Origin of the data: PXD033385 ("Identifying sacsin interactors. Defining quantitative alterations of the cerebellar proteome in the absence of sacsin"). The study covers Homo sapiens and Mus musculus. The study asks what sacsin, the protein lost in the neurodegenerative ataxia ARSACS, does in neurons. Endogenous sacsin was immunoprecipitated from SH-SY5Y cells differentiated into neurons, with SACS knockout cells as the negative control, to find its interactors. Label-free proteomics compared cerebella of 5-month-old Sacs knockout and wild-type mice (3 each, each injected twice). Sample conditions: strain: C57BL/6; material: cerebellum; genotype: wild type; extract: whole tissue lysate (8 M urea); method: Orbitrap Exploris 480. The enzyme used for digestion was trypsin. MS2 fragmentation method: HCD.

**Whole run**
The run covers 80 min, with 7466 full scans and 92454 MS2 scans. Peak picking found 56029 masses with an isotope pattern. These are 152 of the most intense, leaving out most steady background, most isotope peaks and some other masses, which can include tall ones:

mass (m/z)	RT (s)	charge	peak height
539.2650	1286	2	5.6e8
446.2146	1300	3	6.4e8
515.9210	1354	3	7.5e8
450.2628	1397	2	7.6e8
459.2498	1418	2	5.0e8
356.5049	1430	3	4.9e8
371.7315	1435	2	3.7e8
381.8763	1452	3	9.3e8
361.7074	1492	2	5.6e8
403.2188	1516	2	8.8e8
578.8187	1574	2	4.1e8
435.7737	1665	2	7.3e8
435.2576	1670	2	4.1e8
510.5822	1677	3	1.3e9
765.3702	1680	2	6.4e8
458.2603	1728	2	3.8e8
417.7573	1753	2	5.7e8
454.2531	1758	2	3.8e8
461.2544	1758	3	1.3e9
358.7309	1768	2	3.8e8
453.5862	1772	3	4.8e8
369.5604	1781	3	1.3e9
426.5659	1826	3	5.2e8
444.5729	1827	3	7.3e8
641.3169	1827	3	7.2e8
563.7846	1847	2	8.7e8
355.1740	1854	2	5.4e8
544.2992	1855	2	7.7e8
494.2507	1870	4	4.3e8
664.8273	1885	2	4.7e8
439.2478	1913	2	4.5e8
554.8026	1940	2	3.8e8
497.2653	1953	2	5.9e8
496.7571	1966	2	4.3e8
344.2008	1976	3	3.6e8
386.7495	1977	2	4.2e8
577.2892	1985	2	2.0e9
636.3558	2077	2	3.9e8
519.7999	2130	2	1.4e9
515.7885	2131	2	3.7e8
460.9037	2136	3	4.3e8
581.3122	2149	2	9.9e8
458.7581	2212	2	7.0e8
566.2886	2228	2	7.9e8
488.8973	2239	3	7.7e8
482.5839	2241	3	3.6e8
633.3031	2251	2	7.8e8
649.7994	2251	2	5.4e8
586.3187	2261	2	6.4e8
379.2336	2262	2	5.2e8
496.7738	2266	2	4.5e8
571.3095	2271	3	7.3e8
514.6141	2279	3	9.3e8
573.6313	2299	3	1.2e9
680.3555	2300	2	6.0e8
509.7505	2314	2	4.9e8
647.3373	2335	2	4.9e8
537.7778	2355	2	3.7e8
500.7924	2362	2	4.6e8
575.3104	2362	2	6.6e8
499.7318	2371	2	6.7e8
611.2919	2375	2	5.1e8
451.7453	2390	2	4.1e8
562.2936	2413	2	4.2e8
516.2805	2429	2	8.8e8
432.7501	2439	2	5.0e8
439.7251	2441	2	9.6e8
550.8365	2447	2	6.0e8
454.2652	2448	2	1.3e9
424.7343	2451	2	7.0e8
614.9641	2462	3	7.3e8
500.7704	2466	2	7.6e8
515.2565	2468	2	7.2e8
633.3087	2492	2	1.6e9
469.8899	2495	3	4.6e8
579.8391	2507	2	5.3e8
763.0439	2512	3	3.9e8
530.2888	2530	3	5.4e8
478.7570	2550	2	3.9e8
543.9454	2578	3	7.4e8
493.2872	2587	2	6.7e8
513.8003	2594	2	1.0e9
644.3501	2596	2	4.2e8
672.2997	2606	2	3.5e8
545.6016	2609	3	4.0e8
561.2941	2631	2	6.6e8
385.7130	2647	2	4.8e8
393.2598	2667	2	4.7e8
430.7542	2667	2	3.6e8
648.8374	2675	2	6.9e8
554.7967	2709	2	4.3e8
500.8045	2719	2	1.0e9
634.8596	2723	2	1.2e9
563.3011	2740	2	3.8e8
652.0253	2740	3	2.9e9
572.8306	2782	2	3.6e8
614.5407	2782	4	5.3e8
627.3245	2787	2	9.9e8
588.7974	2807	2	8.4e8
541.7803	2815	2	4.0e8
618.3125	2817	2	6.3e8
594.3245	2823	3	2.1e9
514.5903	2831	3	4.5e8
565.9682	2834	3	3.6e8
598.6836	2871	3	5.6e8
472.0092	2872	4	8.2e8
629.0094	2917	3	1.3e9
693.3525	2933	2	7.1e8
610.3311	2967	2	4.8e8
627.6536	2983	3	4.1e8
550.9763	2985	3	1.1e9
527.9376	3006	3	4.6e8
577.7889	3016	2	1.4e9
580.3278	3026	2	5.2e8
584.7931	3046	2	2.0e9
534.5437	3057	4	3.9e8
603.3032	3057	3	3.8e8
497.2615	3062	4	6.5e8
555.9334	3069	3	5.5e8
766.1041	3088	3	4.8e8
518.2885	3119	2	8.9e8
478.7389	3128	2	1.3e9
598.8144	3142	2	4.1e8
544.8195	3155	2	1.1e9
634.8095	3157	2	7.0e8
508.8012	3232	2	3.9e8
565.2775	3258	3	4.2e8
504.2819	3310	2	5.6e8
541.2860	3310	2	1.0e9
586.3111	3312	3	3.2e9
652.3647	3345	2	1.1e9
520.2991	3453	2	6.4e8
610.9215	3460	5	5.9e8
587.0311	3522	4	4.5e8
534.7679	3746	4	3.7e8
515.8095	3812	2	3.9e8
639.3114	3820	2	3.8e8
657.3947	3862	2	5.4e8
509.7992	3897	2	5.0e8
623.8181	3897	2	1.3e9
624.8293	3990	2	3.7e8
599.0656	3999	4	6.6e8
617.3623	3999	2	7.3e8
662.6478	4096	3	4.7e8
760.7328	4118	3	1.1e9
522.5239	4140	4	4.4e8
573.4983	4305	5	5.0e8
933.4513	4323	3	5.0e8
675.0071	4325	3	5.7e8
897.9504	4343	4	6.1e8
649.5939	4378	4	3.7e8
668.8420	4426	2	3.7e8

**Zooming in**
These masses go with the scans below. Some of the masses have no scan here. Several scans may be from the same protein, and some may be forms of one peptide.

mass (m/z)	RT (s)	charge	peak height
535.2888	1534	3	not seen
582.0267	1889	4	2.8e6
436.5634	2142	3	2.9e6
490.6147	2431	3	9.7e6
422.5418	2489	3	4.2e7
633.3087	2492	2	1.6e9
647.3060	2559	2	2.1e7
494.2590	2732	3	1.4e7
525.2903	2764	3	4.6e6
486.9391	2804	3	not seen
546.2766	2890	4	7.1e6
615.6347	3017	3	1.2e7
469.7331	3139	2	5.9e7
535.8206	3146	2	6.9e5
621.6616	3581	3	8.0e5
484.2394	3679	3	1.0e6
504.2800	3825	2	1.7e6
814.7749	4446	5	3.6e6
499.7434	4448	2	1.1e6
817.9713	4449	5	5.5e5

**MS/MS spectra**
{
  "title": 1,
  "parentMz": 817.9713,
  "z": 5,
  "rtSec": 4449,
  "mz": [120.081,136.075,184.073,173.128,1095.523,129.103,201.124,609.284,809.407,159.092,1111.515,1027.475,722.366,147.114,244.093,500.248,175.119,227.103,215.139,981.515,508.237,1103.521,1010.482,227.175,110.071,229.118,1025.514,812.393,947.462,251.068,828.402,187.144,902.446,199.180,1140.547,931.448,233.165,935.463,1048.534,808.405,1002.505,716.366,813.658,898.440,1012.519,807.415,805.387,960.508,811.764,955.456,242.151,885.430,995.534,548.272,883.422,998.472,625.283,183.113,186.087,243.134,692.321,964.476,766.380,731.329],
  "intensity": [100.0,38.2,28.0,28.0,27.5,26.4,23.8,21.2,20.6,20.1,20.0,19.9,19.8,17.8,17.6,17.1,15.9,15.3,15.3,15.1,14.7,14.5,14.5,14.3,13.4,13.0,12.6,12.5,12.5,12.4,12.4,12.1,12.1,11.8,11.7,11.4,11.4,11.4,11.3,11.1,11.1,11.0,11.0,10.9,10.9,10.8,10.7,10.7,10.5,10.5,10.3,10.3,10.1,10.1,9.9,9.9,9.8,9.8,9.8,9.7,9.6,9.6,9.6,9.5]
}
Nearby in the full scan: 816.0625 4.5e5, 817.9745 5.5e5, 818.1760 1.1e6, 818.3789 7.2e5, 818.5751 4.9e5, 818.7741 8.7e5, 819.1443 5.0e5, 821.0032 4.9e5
Peptide call: SLGQNPTEAELQDM[Oxidation]INEVDADGNGTIDFPEFLTMMAR
Estimated confidence: 0.90
From: Calmodulin-1 (Calm1, P0DP26)
Assignments: 120.081 = F immonium, 173.128 = a(2)+, 175.119 = y(1)+, 183.113 = b(2)-H2O+, 201.124 = b(2)+, 244.093 = int ADG, 500.248 = b(5)+, 508.237 = y(4)+, 548.272 = y(9)++, 609.284 = y(5)+, 722.366 = y(6)+, 898.440 = b(9)+, 998.472 = y(8)+, 1027.475 = b(10)+, 1095.523 = y(9)+, 1140.547 = b(11)+

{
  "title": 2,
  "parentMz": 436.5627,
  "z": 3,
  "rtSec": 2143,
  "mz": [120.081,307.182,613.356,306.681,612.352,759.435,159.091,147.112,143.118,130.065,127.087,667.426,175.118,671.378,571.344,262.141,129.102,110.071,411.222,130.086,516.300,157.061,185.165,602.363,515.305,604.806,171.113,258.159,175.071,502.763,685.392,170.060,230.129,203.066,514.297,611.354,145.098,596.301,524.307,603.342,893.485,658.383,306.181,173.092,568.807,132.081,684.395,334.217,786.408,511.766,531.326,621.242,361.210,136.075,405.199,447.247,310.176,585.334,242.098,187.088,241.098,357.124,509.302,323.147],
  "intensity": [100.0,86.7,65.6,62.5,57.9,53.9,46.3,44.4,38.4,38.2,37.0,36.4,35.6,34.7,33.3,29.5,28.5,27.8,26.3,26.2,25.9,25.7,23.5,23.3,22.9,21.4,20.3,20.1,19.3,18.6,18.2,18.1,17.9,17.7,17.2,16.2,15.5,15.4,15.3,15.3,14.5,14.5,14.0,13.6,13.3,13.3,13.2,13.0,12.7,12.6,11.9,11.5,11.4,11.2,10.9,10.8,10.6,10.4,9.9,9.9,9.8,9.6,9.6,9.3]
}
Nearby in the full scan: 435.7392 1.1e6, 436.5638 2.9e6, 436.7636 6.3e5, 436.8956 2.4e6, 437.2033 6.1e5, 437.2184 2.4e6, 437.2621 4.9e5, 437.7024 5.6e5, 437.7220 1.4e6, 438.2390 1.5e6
Peptide call: VWEAHNPLVDK
Estimated confidence: 0.99
From: Metastasis-associated protein MTA1 (Mta1, Q8K4B0)
Assignments: 110.071 = H immonium, 129.102 = y(1)-H2O+, 130.086 = y(1)-NH3+, 147.112 = y(1)+, 159.091 = W immonium, 258.159 = a(2)+, 262.141 = y(2)+, 323.147 = int AHN, 361.210 = y(3)+, 447.247 = y(8)++, 502.763 = y(9)-H2O++, 511.766 = y(9)++, 571.344 = y(5)+, 596.301 = y(10)-NH3++, 604.806 = y(10)++, 685.392 = y(6)+, 893.485 = y(8)+

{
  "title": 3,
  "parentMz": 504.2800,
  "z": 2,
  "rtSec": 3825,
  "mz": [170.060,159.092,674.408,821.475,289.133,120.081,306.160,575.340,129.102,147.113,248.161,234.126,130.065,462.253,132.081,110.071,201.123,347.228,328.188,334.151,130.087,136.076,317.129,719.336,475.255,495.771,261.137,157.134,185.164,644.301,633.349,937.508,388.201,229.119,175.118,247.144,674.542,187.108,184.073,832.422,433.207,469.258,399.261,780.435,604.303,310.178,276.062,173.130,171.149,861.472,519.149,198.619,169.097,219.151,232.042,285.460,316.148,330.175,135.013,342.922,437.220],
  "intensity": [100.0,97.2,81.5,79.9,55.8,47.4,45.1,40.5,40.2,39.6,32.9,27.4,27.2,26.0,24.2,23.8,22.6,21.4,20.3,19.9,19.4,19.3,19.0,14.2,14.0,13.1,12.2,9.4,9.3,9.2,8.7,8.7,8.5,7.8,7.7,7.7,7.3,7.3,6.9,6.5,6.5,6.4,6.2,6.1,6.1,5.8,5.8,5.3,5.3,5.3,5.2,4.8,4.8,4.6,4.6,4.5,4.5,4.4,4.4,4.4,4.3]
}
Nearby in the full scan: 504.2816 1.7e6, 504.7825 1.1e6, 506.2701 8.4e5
Peptide call: WFVLDVTK
Estimated confidence: 0.99
From: Myotubularin-related protein 13 (Sbf2, E9PXF8)
Assignments: 120.081 = F immonium, 129.102 = y(1)-H2O+, 130.087 = y(1)-NH3+, 147.113 = y(1)+, 159.092 = W immonium, 201.123 = int VT, 229.119 = int LD, 247.144 = int FV, 248.161 = y(2)+, 306.160 = a(2)+, 316.148 = b(2)-H2O+, 328.188 = int VLD, 334.151 = b(2)+, 347.228 = y(3)+, 462.253 = y(4)+, 475.255 = int FVLD, 495.771 = p-NH3++, 575.340 = y(5)+, 674.408 = y(6)+, 821.475 = y(7)+

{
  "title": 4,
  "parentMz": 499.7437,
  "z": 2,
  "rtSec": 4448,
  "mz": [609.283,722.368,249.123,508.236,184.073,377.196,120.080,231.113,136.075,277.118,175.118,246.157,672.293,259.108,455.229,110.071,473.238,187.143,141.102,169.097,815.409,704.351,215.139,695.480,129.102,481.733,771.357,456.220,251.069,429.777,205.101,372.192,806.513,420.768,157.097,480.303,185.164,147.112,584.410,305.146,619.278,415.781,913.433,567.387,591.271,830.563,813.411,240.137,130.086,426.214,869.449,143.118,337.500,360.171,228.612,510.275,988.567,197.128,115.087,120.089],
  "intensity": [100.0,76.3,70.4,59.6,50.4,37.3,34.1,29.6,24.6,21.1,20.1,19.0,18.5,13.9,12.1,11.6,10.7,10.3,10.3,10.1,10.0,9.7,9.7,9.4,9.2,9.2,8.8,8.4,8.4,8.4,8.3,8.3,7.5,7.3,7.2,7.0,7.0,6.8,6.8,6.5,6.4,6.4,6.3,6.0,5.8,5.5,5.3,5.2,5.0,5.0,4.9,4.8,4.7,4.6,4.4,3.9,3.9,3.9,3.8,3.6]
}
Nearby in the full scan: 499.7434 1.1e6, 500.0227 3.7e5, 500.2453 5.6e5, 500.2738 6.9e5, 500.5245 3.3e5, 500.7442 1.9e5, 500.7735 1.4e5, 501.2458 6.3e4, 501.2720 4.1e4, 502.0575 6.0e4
Against scan 1, this peptide measures about 3087.35 Da lighter. Recurring here: scan 1's y(1)+, y(4)+, y(5)+ and y(6)+.
Peptide call: EFLTMMAR
Estimated confidence: 0.99
From: Calmodulin-1 (Calm1, P0DP26)
Assignments: 120.080 = F immonium, 175.118 = y(1)+, 187.143 = int LT-CO, 197.128 = int LT-H2O, 215.139 = int LT, 246.157 = y(2)+, 249.123 = a(2)+, 259.108 = b(2)-H2O+, 277.118 = b(2)+, 305.146 = y(5)++, 360.171 = y(3)-NH3+, 372.192 = b(3)-H2O+, 377.196 = y(3)+, 426.214 = y(7)-H2O++, 473.238 = b(4)-H2O+, 508.236 = y(4)+, 591.271 = y(5)-H2O+, 609.283 = y(5)+, 704.351 = y(6)-H2O+, 722.368 = y(6)+

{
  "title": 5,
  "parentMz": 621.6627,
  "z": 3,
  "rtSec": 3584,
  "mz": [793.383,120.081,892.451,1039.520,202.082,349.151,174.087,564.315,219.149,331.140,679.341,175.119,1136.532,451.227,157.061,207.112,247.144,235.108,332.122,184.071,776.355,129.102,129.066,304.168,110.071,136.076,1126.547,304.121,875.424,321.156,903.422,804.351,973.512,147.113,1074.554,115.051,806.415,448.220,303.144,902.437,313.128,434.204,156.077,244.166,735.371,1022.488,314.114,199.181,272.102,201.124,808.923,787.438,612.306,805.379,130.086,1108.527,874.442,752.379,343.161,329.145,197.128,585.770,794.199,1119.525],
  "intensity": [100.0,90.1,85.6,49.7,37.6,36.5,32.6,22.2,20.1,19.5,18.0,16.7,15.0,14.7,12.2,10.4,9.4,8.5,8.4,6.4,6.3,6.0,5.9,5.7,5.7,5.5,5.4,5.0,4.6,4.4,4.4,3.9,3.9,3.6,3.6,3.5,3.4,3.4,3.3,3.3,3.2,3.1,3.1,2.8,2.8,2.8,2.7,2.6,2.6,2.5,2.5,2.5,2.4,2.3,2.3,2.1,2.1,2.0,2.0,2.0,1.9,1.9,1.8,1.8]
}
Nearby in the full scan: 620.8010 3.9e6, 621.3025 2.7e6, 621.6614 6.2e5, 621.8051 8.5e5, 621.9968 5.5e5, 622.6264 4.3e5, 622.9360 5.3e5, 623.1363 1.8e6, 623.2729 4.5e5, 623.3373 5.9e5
Peptide call: FVLINW[Oxidation]TGEGVNDVRK
Estimated confidence: 0.40
From: Drebrin-like protein (Dbnl, Q62418), if the peptide is right
Assignments: 120.081 = F immonium, 129.102 = y(1)-H2O+, 130.086 = y(1)-NH3+, 147.113 = y(1)+, 219.149 = a(2)+, 247.144 = b(2)+, 752.379 = y(13)++, 787.438 = y(7)+, 808.923 = y(14)++, 973.512 = y(9)+, 1074.554 = y(10)+

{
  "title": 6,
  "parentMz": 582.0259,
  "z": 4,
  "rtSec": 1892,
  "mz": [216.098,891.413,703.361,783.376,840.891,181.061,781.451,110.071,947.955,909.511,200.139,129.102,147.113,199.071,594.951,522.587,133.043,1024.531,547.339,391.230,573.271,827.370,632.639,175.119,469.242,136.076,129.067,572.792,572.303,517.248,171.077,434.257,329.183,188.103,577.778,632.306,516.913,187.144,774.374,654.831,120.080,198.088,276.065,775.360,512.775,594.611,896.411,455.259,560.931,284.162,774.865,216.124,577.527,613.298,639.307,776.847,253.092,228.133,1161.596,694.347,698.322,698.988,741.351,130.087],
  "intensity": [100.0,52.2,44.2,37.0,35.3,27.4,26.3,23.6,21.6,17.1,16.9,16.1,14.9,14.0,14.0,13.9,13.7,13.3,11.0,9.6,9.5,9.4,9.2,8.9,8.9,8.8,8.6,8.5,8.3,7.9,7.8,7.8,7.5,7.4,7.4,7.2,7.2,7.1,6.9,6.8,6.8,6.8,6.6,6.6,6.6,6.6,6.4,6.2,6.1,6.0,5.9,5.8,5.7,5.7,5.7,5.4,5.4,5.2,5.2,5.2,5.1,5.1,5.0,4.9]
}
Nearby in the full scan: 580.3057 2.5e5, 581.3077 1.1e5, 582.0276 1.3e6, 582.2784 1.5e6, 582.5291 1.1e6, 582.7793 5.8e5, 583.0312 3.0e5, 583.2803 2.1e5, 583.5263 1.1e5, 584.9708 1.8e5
Peptide call: SQTNLTDC[Carbamidomethyl]PFHDQPHLMRK
Estimated confidence: 0.99
From: Cystatin-C (Cst3, P21460)
Assignments: 110.071 = H immonium, 120.080 = F immonium, 129.102 = y(1)-H2O+, 130.087 = y(1)-NH3+, 133.043 = C(cam) immonium, 147.113 = y(1)+, 188.103 = a(2)+, 198.088 = b(2)-H2O+, 199.071 = b(2)-NH3+, 200.139 = int NL-CO, 216.098 = b(2)+, 228.133 = int NL, 253.092 = int HD, 276.065 = int DC[Carbamidomethyl], 329.183 = int TNL, 391.230 = y(6)++, 434.257 = y(3)+, 455.259 = y(7)++, 469.242 = y(11)+++, 512.775 = y(8)++, 522.587 = y(12)+++, 547.339 = y(4)+, 560.931 = y(13)+++, 572.303 = y(9)-H2O++, 572.792 = y(9)-NH3++, 577.527 = p-H2O++++, 577.778 = p-NH3++++, 594.611 = y(14)+++, 594.951 = y(14)+++ isotope, 632.306 = y(15)+++, 632.639 = y(15)+++ isotope, 654.831 = y(10)++, 703.361 = y(11)++, 774.374 = y(12)-H2O++, 774.865 = y(12)-NH3++, 775.360 = y(12)-NH3++ isotope, 781.451 = y(6)+, 783.376 = y(12)++, 840.891 = y(13)++, 891.413 = y(14)++, 909.511 = y(7)+, 947.955 = y(15)++, 1024.531 = y(8)+, 1161.596 = y(9)+

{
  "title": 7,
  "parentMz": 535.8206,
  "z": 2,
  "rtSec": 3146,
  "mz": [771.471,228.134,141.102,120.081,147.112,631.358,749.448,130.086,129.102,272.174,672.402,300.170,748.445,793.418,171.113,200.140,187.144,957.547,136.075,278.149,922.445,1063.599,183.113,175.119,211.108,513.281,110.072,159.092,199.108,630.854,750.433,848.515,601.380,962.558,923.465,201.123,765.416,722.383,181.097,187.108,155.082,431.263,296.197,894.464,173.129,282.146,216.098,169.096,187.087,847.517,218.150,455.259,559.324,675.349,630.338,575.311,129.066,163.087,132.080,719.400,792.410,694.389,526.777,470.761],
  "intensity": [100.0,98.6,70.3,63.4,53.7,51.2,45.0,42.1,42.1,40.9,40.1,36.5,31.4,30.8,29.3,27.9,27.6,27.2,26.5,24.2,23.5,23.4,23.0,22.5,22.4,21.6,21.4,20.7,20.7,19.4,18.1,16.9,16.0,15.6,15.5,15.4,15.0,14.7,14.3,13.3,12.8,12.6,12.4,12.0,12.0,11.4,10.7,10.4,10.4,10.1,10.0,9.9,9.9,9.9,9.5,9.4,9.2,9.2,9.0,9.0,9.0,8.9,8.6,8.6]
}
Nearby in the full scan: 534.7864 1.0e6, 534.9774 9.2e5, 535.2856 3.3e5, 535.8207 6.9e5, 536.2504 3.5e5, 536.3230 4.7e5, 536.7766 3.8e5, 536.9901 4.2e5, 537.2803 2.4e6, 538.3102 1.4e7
Peptide call: IWVLQNVAK
Estimated confidence: 0.99
From: Protein prenyltransferase alpha subunit repeat containing 1 (Ptar1, A0A494B9V8)
Assignments: 129.102 = y(1)-H2O+, 130.086 = y(1)-NH3+, 147.112 = y(1)+, 159.092 = W immonium, 200.140 = y(2)-H2O+, 201.123 = y(2)-NH3+, 218.150 = y(2)+, 272.174 = a(2)+, 300.170 = b(2)+, 431.263 = y(4)+, 455.259 = int VLQN, 470.761 = y(8)-NH3++, 559.324 = y(5)+, 672.402 = y(6)+, 771.471 = y(7)+, 957.547 = y(8)+

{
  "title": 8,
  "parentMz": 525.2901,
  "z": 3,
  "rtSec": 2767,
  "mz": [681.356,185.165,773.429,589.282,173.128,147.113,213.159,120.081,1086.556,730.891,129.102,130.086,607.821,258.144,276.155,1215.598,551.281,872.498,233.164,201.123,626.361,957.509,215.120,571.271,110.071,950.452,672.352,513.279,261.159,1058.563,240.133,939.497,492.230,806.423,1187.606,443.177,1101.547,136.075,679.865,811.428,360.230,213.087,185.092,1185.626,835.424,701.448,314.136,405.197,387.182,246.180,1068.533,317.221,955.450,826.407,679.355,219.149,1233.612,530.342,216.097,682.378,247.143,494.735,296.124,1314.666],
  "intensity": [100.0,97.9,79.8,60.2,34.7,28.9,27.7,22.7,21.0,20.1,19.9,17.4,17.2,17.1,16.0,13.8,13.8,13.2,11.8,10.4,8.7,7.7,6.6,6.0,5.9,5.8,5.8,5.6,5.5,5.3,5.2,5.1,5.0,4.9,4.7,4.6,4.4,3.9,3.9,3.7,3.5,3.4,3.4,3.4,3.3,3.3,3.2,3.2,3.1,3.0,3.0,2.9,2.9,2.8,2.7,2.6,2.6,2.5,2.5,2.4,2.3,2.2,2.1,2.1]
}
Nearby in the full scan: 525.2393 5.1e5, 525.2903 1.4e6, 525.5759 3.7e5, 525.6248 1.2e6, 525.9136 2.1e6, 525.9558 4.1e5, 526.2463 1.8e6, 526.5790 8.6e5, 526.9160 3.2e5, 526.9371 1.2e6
Peptide call: LVFLLRQDPSEEK
Estimated confidence: 0.99
From: Calsyntenin-1 (Clstn1, Q9EPL2)
Assignments: 120.081 = F immonium, 129.102 = y(1)-H2O+, 130.086 = y(1)-NH3+, 147.113 = y(1)+, 185.092 = int PS, 185.165 = a(2)+, 213.087 = int DP, 213.159 = b(2)+, 219.149 = int VF-CO, 233.164 = int FL-CO, 247.143 = int VF, 258.144 = y(2)-H2O+, 261.159 = int FL, 276.155 = y(2)+, 296.124 = int PSE-H2O, 314.136 = int PSE, 360.230 = b(3)+, 405.197 = y(3)+, 443.177 = int PSEE, 492.230 = y(4)+, 494.735 = y(8)++, 513.279 = int LRQD, 530.342 = int FLLR, 551.281 = y(9)++, 571.271 = y(5)-H2O+, 589.282 = y(5)+, 607.821 = y(10)++, 672.352 = y(11)-H2O++, 681.356 = y(11)++, 730.891 = y(12)++, 1101.547 = y(9)+

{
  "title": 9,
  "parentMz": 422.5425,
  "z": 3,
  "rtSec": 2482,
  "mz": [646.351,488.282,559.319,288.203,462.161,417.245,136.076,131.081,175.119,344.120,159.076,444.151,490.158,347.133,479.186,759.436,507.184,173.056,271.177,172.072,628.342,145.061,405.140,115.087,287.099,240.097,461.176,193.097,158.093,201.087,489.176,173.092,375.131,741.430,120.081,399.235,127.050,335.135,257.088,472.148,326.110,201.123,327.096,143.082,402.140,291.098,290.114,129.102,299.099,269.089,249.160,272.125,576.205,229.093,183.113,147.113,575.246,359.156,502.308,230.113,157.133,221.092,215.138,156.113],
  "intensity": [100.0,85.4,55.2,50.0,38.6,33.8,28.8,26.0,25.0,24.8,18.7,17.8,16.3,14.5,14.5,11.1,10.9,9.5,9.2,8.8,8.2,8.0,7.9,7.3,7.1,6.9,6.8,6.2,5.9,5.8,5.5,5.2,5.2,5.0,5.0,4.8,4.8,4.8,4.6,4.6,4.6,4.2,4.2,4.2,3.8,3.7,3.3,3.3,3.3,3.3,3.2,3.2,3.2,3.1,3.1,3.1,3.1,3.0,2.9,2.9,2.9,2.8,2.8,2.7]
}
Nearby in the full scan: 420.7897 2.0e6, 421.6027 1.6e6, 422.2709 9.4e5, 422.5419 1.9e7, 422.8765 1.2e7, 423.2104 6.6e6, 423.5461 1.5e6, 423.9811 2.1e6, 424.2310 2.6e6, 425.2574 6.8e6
Peptide call: DGNGYISAAELR
Estimated confidence: 0.99
From: Calmodulin-1 (Calm1, P0DP26)
Assignments: 115.087 = int AA-CO, 131.081 = int SA-CO, 136.076 = Y immonium, 143.082 = int AA, 145.061 = a(2)+, 158.093 = y(1)-NH3+, 159.076 = int SA, 172.072 = int GN, 173.056 = b(2)+, 173.092 = int AE-CO, 175.119 = y(1)+, 183.113 = int IS-H2O, 193.097 = int GY-CO, 201.087 = int AE, 201.123 = int IS, 221.092 = int GY, 229.093 = int GNG, 230.113 = int SAA, 269.089 = b(3)-H2O+, 271.177 = y(2)-NH3+, 272.125 = int AAE, 287.099 = b(3)+, 288.203 = y(2)+, 326.110 = b(4)-H2O+, 327.096 = b(4)-NH3+, 335.135 = int NGY, 344.120 = b(4)+, 359.156 = int SAAE, 399.235 = y(3)-H2O+, 417.245 = y(3)+, 479.186 = a(5)+, 488.282 = y(4)+, 489.176 = b(5)-H2O+, 490.158 = b(5)-NH3+, 507.184 = b(5)+, 559.319 = y(5)+, 628.342 = y(6)-H2O+, 646.351 = y(6)+, 741.430 = y(7)-H2O+, 759.436 = y(7)+

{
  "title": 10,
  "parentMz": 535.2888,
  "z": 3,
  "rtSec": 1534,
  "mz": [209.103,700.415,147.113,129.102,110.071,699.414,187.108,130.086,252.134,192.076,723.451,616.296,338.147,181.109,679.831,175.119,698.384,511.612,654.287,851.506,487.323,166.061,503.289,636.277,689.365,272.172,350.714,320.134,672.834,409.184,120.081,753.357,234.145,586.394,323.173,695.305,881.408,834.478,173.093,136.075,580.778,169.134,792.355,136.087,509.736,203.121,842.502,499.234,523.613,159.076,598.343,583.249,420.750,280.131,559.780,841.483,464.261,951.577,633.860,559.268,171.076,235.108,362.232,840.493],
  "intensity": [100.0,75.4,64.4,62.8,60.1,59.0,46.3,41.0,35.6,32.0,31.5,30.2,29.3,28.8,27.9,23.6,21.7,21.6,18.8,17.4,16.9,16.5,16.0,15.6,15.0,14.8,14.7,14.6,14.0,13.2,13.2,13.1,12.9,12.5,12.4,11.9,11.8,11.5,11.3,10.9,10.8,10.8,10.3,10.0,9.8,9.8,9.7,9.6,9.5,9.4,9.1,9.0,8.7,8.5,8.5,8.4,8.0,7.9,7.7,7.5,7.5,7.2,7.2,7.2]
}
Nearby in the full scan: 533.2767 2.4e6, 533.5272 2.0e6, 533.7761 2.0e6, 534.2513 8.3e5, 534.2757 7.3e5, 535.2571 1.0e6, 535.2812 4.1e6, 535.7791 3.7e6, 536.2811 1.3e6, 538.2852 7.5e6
Peptide call: AHEASSAVQHVNLLK
Estimated confidence: 0.99
From: TNF receptor-associated factor 3 (Traf3, Q60803)
Assignments: 110.071 = H immonium, 129.102 = y(1)-H2O+, 130.086 = y(1)-NH3+, 147.113 = y(1)+, 159.076 = int AS, 181.109 = a(2)+, 209.103 = b(2)+, 320.134 = b(3)-H2O+, 338.147 = b(3)+, 362.232 = y(6)++, 409.184 = b(4)+, 464.261 = int VQHV, 487.323 = y(4)+, 509.736 = b(10)++, 511.612 = y(14)+++, 559.268 = b(11)++, 583.249 = b(6)+, 586.394 = y(5)+, 598.343 = y(11)++, 616.296 = b(12)++, 633.860 = y(12)++, 636.277 = b(7)-H2O+, 654.287 = b(7)+, 672.834 = b(13)++, 689.365 = y(13)-H2O++, 698.384 = y(13)++, 723.451 = y(6)+, 753.357 = b(8)+, 834.478 = y(7)-NH3+, 851.506 = y(7)+, 881.408 = b(9)+

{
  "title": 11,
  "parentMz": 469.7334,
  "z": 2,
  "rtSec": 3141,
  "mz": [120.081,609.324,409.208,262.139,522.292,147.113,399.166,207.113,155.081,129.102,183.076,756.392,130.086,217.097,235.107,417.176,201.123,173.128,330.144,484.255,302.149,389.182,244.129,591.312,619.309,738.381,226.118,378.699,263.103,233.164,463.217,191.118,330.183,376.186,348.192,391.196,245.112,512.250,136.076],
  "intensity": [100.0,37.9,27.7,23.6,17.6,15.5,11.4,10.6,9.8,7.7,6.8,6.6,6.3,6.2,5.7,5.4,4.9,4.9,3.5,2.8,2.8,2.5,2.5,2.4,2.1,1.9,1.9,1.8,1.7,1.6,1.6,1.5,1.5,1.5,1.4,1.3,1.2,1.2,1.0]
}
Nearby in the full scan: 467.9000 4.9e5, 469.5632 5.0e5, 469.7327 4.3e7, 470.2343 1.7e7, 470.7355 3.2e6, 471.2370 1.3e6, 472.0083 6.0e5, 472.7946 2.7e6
Peptide call: [Glu->pyro-Glu]-EAFSLFDK
Estimated confidence: 0.75
From: Calmodulin-1 (Calm1, P0DP26) (or a close relative), if the peptide is right
Assignments: 120.081 = F immonium, 129.102 = y(1)-H2O+, 130.086 = y(1)-NH3+, 147.113 = y(1)+, 155.081 = a(2)+, 173.128 = int SL-CO, 183.076 = b(2)+, 201.123 = int SL, 207.113 = int FS-CO, 217.097 = int FS-H2O, 235.107 = int FS, 244.129 = y(2)-H2O+, 245.112 = y(2)-NH3+, 262.139 = y(2)+, 263.103 = int FD, 302.149 = a(3)+, 330.144 = b(3)+, 330.183 = int FSL-H2O, 348.192 = int FSL, 376.186 = int LFD, 378.699 = y(6)++, 389.182 = a(4)+, 391.196 = y(3)-H2O+, 399.166 = b(4)-H2O+, 409.208 = y(3)+, 417.176 = b(4)+, 463.217 = int SLFD, 512.250 = b(5)-H2O+, 522.292 = y(4)+, 591.312 = y(5)-H2O+, 609.324 = y(5)+, 738.381 = y(6)-H2O+, 756.392 = y(6)+

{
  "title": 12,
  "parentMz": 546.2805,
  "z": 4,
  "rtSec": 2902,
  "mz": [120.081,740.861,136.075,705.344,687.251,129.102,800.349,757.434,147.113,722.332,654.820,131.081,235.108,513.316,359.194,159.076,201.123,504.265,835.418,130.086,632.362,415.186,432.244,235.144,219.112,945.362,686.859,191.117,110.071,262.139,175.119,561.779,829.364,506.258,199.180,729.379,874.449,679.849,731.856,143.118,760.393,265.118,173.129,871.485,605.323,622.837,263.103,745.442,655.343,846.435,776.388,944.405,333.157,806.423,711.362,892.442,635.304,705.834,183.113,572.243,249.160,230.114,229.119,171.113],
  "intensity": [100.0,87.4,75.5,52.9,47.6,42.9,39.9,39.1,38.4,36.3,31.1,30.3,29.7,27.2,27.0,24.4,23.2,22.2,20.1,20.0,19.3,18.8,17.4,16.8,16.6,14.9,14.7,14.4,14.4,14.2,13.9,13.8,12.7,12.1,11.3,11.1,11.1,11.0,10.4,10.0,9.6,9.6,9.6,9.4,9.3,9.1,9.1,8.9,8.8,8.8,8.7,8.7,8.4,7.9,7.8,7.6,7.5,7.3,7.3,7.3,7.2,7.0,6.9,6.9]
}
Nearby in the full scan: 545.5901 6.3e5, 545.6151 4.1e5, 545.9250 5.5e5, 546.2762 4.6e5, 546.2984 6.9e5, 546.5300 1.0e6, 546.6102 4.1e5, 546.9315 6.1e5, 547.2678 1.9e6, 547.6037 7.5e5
Peptide call: VYEVATFYTM[Oxidation]YNRKPVGK
Estimated confidence: 0.90
From: NADH dehydrogenase [ubiquinone] flavoprotein 2, mitochondrial (Ndufv2, Q9D6J6)
Assignments: 120.081 = F immonium, 129.102 = y(1)-H2O+, 130.086 = y(1)-NH3+, 136.075 = Y immonium, 147.113 = y(1)+, 235.144 = a(2)+, 605.323 = y(10)++, 686.859 = y(11)++, 760.393 = y(12)++, 846.435 = y(14)++
Likely co-fragmented peptide: FANPFPAAVR (2+), giving 175.119 = y(1)+, 219.112 = b(2)+, 333.157 = b(3)+, 513.316 = y(5)+, 757.434 = y(7)+, 871.485 = y(8)+

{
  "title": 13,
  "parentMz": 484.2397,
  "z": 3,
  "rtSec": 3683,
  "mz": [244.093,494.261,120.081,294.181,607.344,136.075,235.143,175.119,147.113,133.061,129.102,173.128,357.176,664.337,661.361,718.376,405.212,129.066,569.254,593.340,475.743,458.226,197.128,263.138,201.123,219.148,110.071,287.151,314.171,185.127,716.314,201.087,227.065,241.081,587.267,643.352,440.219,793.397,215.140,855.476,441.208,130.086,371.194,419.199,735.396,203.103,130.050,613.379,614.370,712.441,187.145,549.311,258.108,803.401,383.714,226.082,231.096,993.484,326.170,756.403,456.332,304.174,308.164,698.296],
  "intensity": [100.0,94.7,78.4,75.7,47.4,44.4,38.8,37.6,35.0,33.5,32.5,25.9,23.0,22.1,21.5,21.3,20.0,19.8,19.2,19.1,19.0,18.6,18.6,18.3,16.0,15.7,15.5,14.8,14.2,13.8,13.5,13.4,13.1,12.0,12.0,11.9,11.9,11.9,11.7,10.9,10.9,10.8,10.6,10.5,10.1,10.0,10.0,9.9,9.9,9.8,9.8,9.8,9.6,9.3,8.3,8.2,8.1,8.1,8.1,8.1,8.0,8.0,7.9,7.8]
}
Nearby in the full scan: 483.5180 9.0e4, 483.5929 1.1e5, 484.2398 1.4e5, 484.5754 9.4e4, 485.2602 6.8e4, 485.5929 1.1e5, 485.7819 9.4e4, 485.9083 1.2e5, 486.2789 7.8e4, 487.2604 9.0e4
Peptide call: DQLTEEQIAEFK
Estimated confidence: 0.99
From: Calmodulin-1 (Calm1, P0DP26) (or a close relative)
Assignments: 120.081 = F immonium, 129.102 = y(1)-H2O+, 130.086 = y(1)-NH3+, 147.113 = y(1)+, 185.127 = int IA, 187.145 = int LT-CO, 197.128 = int LT-H2O, 201.087 = int AE, 203.103 = int TE-CO, 215.140 = int LT, 226.082 = b(2)-H2O+, 227.065 = b(2)-NH3+, 231.096 = int TE, 244.093 = b(2)+, 258.108 = int EQ, 294.181 = y(2)+, 304.174 = y(5)++, 314.171 = int IAE, 357.176 = b(3)+, 371.194 = int EQI, 405.212 = y(3)-H2O+, 440.219 = b(4)-H2O+, 458.226 = b(4)+, 494.261 = y(4)+, 569.254 = b(5)-H2O+, 587.267 = b(5)+, 607.344 = y(5)+, 698.296 = b(6)-H2O+, 716.314 = b(6)+, 718.376 = y(6)-NH3+, 735.396 = y(6)+, 993.484 = y(8)+

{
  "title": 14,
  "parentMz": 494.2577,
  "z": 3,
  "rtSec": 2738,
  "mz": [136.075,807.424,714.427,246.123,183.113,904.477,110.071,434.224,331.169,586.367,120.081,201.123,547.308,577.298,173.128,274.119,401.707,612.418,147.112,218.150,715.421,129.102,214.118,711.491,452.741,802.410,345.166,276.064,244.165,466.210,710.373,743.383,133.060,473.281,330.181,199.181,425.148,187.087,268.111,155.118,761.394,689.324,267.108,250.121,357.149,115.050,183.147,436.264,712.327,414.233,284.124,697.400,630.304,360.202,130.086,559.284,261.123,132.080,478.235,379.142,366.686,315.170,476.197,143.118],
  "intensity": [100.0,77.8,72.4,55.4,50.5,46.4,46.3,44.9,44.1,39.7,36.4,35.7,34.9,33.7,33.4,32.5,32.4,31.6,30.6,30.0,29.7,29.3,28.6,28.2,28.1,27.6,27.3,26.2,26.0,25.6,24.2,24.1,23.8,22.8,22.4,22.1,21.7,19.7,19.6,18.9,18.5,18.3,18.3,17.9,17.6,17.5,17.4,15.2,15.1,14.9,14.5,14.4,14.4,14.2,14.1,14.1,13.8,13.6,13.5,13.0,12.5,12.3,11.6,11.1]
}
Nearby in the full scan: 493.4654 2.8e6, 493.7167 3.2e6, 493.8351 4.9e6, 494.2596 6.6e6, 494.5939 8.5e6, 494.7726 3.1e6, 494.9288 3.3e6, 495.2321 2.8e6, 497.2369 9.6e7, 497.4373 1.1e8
Peptide call: VTVNYPPYISEAK
Estimated confidence: 0.90
From: Neurotrimin (Ntm, Q99PJ0)
Assignments: 129.102 = y(1)-H2O+, 130.086 = y(1)-NH3+, 136.075 = Y immonium, 147.112 = y(1)+, 173.128 = a(2)+, 183.113 = b(2)-H2O+, 201.123 = b(2)+, 218.150 = y(2)+, 414.233 = b(4)+, 434.224 = y(4)+, 452.741 = y(8)++, 547.308 = y(5)+, 559.284 = b(5)-H2O+, 577.298 = b(5)+, 710.373 = y(6)+, 807.424 = y(7)+, 904.477 = y(8)+

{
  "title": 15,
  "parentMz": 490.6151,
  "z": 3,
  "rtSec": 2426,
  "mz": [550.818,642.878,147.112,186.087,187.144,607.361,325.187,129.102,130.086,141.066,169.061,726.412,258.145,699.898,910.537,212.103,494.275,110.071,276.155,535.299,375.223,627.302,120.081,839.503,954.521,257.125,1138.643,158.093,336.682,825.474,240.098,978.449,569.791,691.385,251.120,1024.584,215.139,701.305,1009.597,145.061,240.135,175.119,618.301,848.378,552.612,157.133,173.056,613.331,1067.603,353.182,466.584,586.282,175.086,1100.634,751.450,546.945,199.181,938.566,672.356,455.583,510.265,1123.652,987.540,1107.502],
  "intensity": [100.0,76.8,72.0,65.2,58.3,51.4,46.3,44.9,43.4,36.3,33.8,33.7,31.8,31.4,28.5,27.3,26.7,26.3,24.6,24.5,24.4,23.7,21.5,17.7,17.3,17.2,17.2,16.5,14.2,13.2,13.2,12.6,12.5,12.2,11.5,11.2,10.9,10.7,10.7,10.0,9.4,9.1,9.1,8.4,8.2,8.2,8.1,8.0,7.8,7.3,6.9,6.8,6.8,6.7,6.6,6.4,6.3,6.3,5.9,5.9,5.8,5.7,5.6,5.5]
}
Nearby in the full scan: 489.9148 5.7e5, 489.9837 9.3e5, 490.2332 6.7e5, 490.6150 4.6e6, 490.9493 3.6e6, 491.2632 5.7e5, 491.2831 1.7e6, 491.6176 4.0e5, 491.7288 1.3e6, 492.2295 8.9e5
Peptide call: ANALLIREVDVEK
Estimated confidence: 0.99
From: Guanine nucleotide-binding protein subunit alpha-11 (Gna11, P21278)
Assignments: 129.102 = y(1)-H2O+, 130.086 = y(1)-NH3+, 147.112 = y(1)+, 158.093 = a(2)+, 169.061 = b(2)-NH3+, 186.087 = b(2)+, 240.098 = b(3)-NH3+, 257.125 = b(3)+, 258.145 = y(2)-H2O+, 276.155 = y(2)+, 353.182 = b(4)-NH3+, 375.223 = y(3)+, 494.275 = y(8)++, 550.818 = y(9)++, 607.361 = y(10)++, 642.878 = y(11)++, 691.385 = y(12)-NH3++, 699.898 = y(12)++, 987.540 = y(8)+, 1100.634 = y(9)+

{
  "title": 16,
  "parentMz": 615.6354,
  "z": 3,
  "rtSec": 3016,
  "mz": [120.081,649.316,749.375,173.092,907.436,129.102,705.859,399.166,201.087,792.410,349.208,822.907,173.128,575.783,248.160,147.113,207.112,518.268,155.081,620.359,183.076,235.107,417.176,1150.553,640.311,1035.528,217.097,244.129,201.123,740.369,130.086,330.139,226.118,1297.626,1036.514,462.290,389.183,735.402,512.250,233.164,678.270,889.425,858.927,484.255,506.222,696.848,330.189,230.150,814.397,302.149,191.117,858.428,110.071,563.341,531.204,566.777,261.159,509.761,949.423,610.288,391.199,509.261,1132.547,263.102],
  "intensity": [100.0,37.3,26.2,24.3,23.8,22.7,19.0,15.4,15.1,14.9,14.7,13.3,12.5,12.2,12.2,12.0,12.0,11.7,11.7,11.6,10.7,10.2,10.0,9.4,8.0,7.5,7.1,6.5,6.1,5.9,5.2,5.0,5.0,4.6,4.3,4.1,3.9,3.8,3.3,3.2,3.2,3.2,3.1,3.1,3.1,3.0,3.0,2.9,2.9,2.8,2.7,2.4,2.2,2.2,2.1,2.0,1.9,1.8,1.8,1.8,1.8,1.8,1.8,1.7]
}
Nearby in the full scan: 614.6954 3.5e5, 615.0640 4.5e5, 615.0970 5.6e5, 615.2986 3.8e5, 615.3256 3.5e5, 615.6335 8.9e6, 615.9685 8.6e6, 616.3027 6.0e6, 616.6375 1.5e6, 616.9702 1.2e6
Peptide call: EAFSLFDKDGDGTITTK
Estimated confidence: 0.99
From: Calmodulin-1 (Calm1, P0DP26)
Assignments: 120.081 = F immonium, 129.102 = y(1)-H2O+, 130.086 = y(1)-NH3+, 147.113 = y(1)+, 173.092 = a(2)+, 173.128 = int SL-CO, 183.076 = b(2)-H2O+, 201.087 = b(2)+, 201.123 = int SL, 207.112 = int FS-CO, 217.097 = int FS-H2O, 230.150 = y(2)-H2O+, 233.164 = int LF-CO, 235.107 = int FS, 244.129 = int DK, 248.160 = y(2)+, 261.159 = int LF, 263.102 = int FD, 349.208 = y(3)+, 391.199 = int FDK, 417.176 = b(4)-H2O+, 462.290 = y(4)+, 506.222 = int FDKD, 509.261 = y(10)-H2O++, 509.761 = y(10)-NH3++, 518.268 = y(10)++, 563.341 = y(5)+, 566.777 = y(11)-H2O++, 575.783 = y(11)++, 620.359 = y(6)+, 640.311 = y(12)-H2O++, 649.316 = y(12)++, 696.848 = y(13)-H2O++, 705.859 = y(13)++, 740.369 = y(14)-H2O++, 749.375 = y(14)++, 792.410 = y(8)+, 814.397 = y(15)-NH3++, 822.907 = y(15)++, 858.428 = y(16)++, 858.927 = y(16)++ isotope, 889.425 = y(9)-H2O+, 907.436 = y(9)+, 1035.528 = y(10)+, 1132.547 = y(11)-H2O+, 1150.553 = y(11)+, 1297.626 = y(12)+

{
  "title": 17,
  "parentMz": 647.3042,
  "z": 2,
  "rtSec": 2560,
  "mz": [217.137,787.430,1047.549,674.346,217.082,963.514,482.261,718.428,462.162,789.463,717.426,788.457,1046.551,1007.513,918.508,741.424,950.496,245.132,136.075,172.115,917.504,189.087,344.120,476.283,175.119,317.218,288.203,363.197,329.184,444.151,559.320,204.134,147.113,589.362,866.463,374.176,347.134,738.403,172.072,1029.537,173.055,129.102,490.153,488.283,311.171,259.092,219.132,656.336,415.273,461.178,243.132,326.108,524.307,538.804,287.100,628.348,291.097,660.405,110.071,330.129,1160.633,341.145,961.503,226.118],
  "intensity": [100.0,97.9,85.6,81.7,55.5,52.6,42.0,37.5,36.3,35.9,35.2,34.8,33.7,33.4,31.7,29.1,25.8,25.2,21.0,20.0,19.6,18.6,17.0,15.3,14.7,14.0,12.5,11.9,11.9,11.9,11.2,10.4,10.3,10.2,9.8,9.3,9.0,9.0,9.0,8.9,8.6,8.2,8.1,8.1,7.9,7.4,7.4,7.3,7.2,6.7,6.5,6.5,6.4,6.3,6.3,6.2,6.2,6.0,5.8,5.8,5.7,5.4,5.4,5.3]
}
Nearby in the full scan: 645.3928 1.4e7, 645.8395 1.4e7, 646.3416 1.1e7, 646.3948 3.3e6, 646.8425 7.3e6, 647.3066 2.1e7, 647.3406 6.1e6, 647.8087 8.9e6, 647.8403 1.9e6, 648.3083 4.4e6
Relative to scan 9, the neutral mass is about 27.99 Da heavier. The peaks in common include scan 9's b(2)+, b(3)+, b(4)+, y(1)+, y(2)+, y(4)+ and y(5)+. Shifted by that mass: that scan's y(6)+ to 674.346, y(7)+ to 787.430.
Peptide call: DGNGYIS[Formyl]AAELR
Estimated confidence: 0.90
From: Calmodulin-1 (Calm1, P0DP26)
Assignments: 136.075 = Y immonium, 173.055 = b(2)+, 175.119 = y(1)+, 287.100 = b(3)+, 288.203 = y(2)+, 326.108 = b(4)-H2O+, 344.120 = b(4)+, 488.283 = y(4)+, 490.153 = b(5)-NH3+, 559.320 = y(5)+, 656.336 = y(6)-H2O+, 674.346 = y(6)+, 787.430 = y(7)+, 950.496 = y(8)+, 1007.513 = y(9)+

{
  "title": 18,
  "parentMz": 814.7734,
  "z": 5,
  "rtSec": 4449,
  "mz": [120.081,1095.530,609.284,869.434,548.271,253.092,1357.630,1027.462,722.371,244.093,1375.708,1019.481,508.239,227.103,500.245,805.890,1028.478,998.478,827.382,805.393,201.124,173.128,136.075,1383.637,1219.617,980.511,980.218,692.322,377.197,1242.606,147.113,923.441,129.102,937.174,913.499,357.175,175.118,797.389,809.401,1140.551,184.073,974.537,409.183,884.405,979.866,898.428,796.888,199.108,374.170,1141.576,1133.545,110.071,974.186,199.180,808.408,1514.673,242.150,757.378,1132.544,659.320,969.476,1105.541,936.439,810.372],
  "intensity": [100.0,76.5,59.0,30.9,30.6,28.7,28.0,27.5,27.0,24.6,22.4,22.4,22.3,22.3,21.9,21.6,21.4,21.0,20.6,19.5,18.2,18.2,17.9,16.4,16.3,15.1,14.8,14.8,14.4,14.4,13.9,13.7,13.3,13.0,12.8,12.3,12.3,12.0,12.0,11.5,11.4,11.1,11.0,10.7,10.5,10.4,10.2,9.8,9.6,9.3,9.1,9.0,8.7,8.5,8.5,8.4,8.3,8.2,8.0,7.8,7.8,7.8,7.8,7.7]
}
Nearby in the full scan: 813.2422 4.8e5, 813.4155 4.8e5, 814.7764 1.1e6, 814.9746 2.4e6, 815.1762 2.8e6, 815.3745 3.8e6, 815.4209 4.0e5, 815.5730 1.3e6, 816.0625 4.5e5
Relative to scan 1, this peptide measures about 15.99 Da lighter. Shared peaks include scan 1's b(11)+, y(1)+, y(4)+, y(5)+, y(6)+, y(8)+, y(9)+ and y(9)++.
Peptide call: SLGQNPTEAELQDMINEVDADGNGTIDFPEFLTMMAR
Estimated confidence: 0.99
From: Calmodulin-1 (Calm1, P0DP26)
Assignments: 120.081 = F immonium, 173.128 = a(2)+, 175.118 = y(1)+, 199.108 = int PT, 201.124 = b(2)+, 227.103 = int PE, 242.150 = int LQ, 244.093 = int QD, 357.175 = int LQD, 374.170 = int FPE, 377.197 = y(3)+, 500.245 = b(5)+, 508.239 = y(4)+, 548.271 = y(9)++, 609.284 = y(5)+, 722.371 = y(6)+, 805.890 = y(14)-H2O++, 810.372 = b(8)-NH3+, 827.382 = b(8)+, 869.434 = y(7)+, 898.428 = b(9)+, 998.478 = y(8)+, 1027.462 = b(10)+, 1095.530 = y(9)+, 1140.551 = b(11)+, 1242.606 = y(10)+, 1357.630 = y(11)+, 1383.637 = b(13)+, 1514.673 = b(14)+

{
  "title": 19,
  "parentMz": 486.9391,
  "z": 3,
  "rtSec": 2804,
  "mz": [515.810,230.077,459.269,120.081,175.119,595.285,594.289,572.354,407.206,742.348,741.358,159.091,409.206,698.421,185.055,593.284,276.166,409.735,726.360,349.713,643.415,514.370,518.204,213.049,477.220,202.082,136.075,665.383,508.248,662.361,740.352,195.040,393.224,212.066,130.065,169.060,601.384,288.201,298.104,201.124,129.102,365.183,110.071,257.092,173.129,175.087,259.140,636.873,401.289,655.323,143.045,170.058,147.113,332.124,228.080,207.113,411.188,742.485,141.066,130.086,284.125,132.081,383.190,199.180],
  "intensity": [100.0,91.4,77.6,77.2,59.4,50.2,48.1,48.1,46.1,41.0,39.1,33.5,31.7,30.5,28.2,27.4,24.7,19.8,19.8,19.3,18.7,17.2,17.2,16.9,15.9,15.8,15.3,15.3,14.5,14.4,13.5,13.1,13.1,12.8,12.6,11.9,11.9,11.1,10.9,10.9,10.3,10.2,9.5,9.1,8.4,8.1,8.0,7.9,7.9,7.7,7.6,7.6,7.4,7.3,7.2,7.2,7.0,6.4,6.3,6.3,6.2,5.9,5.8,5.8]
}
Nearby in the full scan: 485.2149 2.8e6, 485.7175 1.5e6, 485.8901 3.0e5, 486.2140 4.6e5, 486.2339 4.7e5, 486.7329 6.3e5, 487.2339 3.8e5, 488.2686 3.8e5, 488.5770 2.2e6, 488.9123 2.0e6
Peptide call: EGELLVRGPSVFR
Estimated confidence: 0.99
From: Malonate--CoA ligase ACSF3, mitochondrial (Acsf3, Q3URE1)
Assignments: 120.081 = F immonium, 169.060 = b(2)-H2O+, 175.119 = y(1)+, 298.104 = b(3)-H2O+, 409.735 = y(7)++, 411.188 = b(4)-H2O+, 459.269 = y(8)++, 515.810 = y(9)++, 572.354 = y(10)++, 636.873 = y(11)++, 662.361 = y(6)+, 665.383 = y(12)++
Likely co-fragmented peptide: DNVELILR (2+), giving 230.077 = b(2)+, 288.201 = y(2)+, 401.289 = y(3)+, 514.370 = y(4)+, 643.415 = y(5)+, 742.485 = y(6)+

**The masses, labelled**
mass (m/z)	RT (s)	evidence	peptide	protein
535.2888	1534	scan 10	AHEASSAVQHVNLLK	Traf3
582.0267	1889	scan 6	SQTNLTDC[Carbamidomethyl]PFHDQPHLMRK	Cst3
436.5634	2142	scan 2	VWEAHNPLVDK	Mta1
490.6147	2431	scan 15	ANALLIREVDVEK	Gna11
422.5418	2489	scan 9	DGNGYISAAELR	Calm1
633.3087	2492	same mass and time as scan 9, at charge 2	DGNGYISAAELR	Calm1
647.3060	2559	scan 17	DGNGYIS[Formyl]AAELR	Calm1
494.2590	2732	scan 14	VTVNYPPYISEAK	Ntm
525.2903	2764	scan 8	LVFLLRQDPSEEK	Clstn1
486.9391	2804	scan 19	EGELLVRGPSVFR	Acsf3
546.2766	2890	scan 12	VYEVATFYTM[Oxidation]YNRKPVGK	Ndufv2
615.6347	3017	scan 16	EAFSLFDKDGDGTITTK	Calm1
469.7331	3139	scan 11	[Glu->pyro-Glu]-EAFSLFDK (uncertain)	Calm1 (or a close relative), if the peptide is right
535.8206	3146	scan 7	IWVLQNVAK	Ptar1
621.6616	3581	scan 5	FVLINW[Oxidation]TGEGVNDVRK (only a guess)	Dbnl, if the peptide is right
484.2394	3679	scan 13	DQLTEEQIAEFK	Calm1 (or a close relative)
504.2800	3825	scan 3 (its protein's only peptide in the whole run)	WFVLDVTK	Sbf2 (rests on one peptide)
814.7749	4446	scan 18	SLGQNPTEAELQDMINEVDADGNGTIDFPEFLTMMAR	Calm1
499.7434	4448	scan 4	EFLTMMAR	Calm1
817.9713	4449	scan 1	SLGQNPTEAELQDM[Oxidation]INEVDADGNGTIDFPEFLTMMAR	Calm1

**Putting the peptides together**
- Scans 1, 4, 9, 13, 16, 17 and 18: 5 peptides of Calmodulin-1 (Calm1, P0DP26). These scans cover residues 3-31, 39-75 and 96-107 of its 149 residues. 1 of the peptides could also come from a close relative. Scan 11 may belong here too.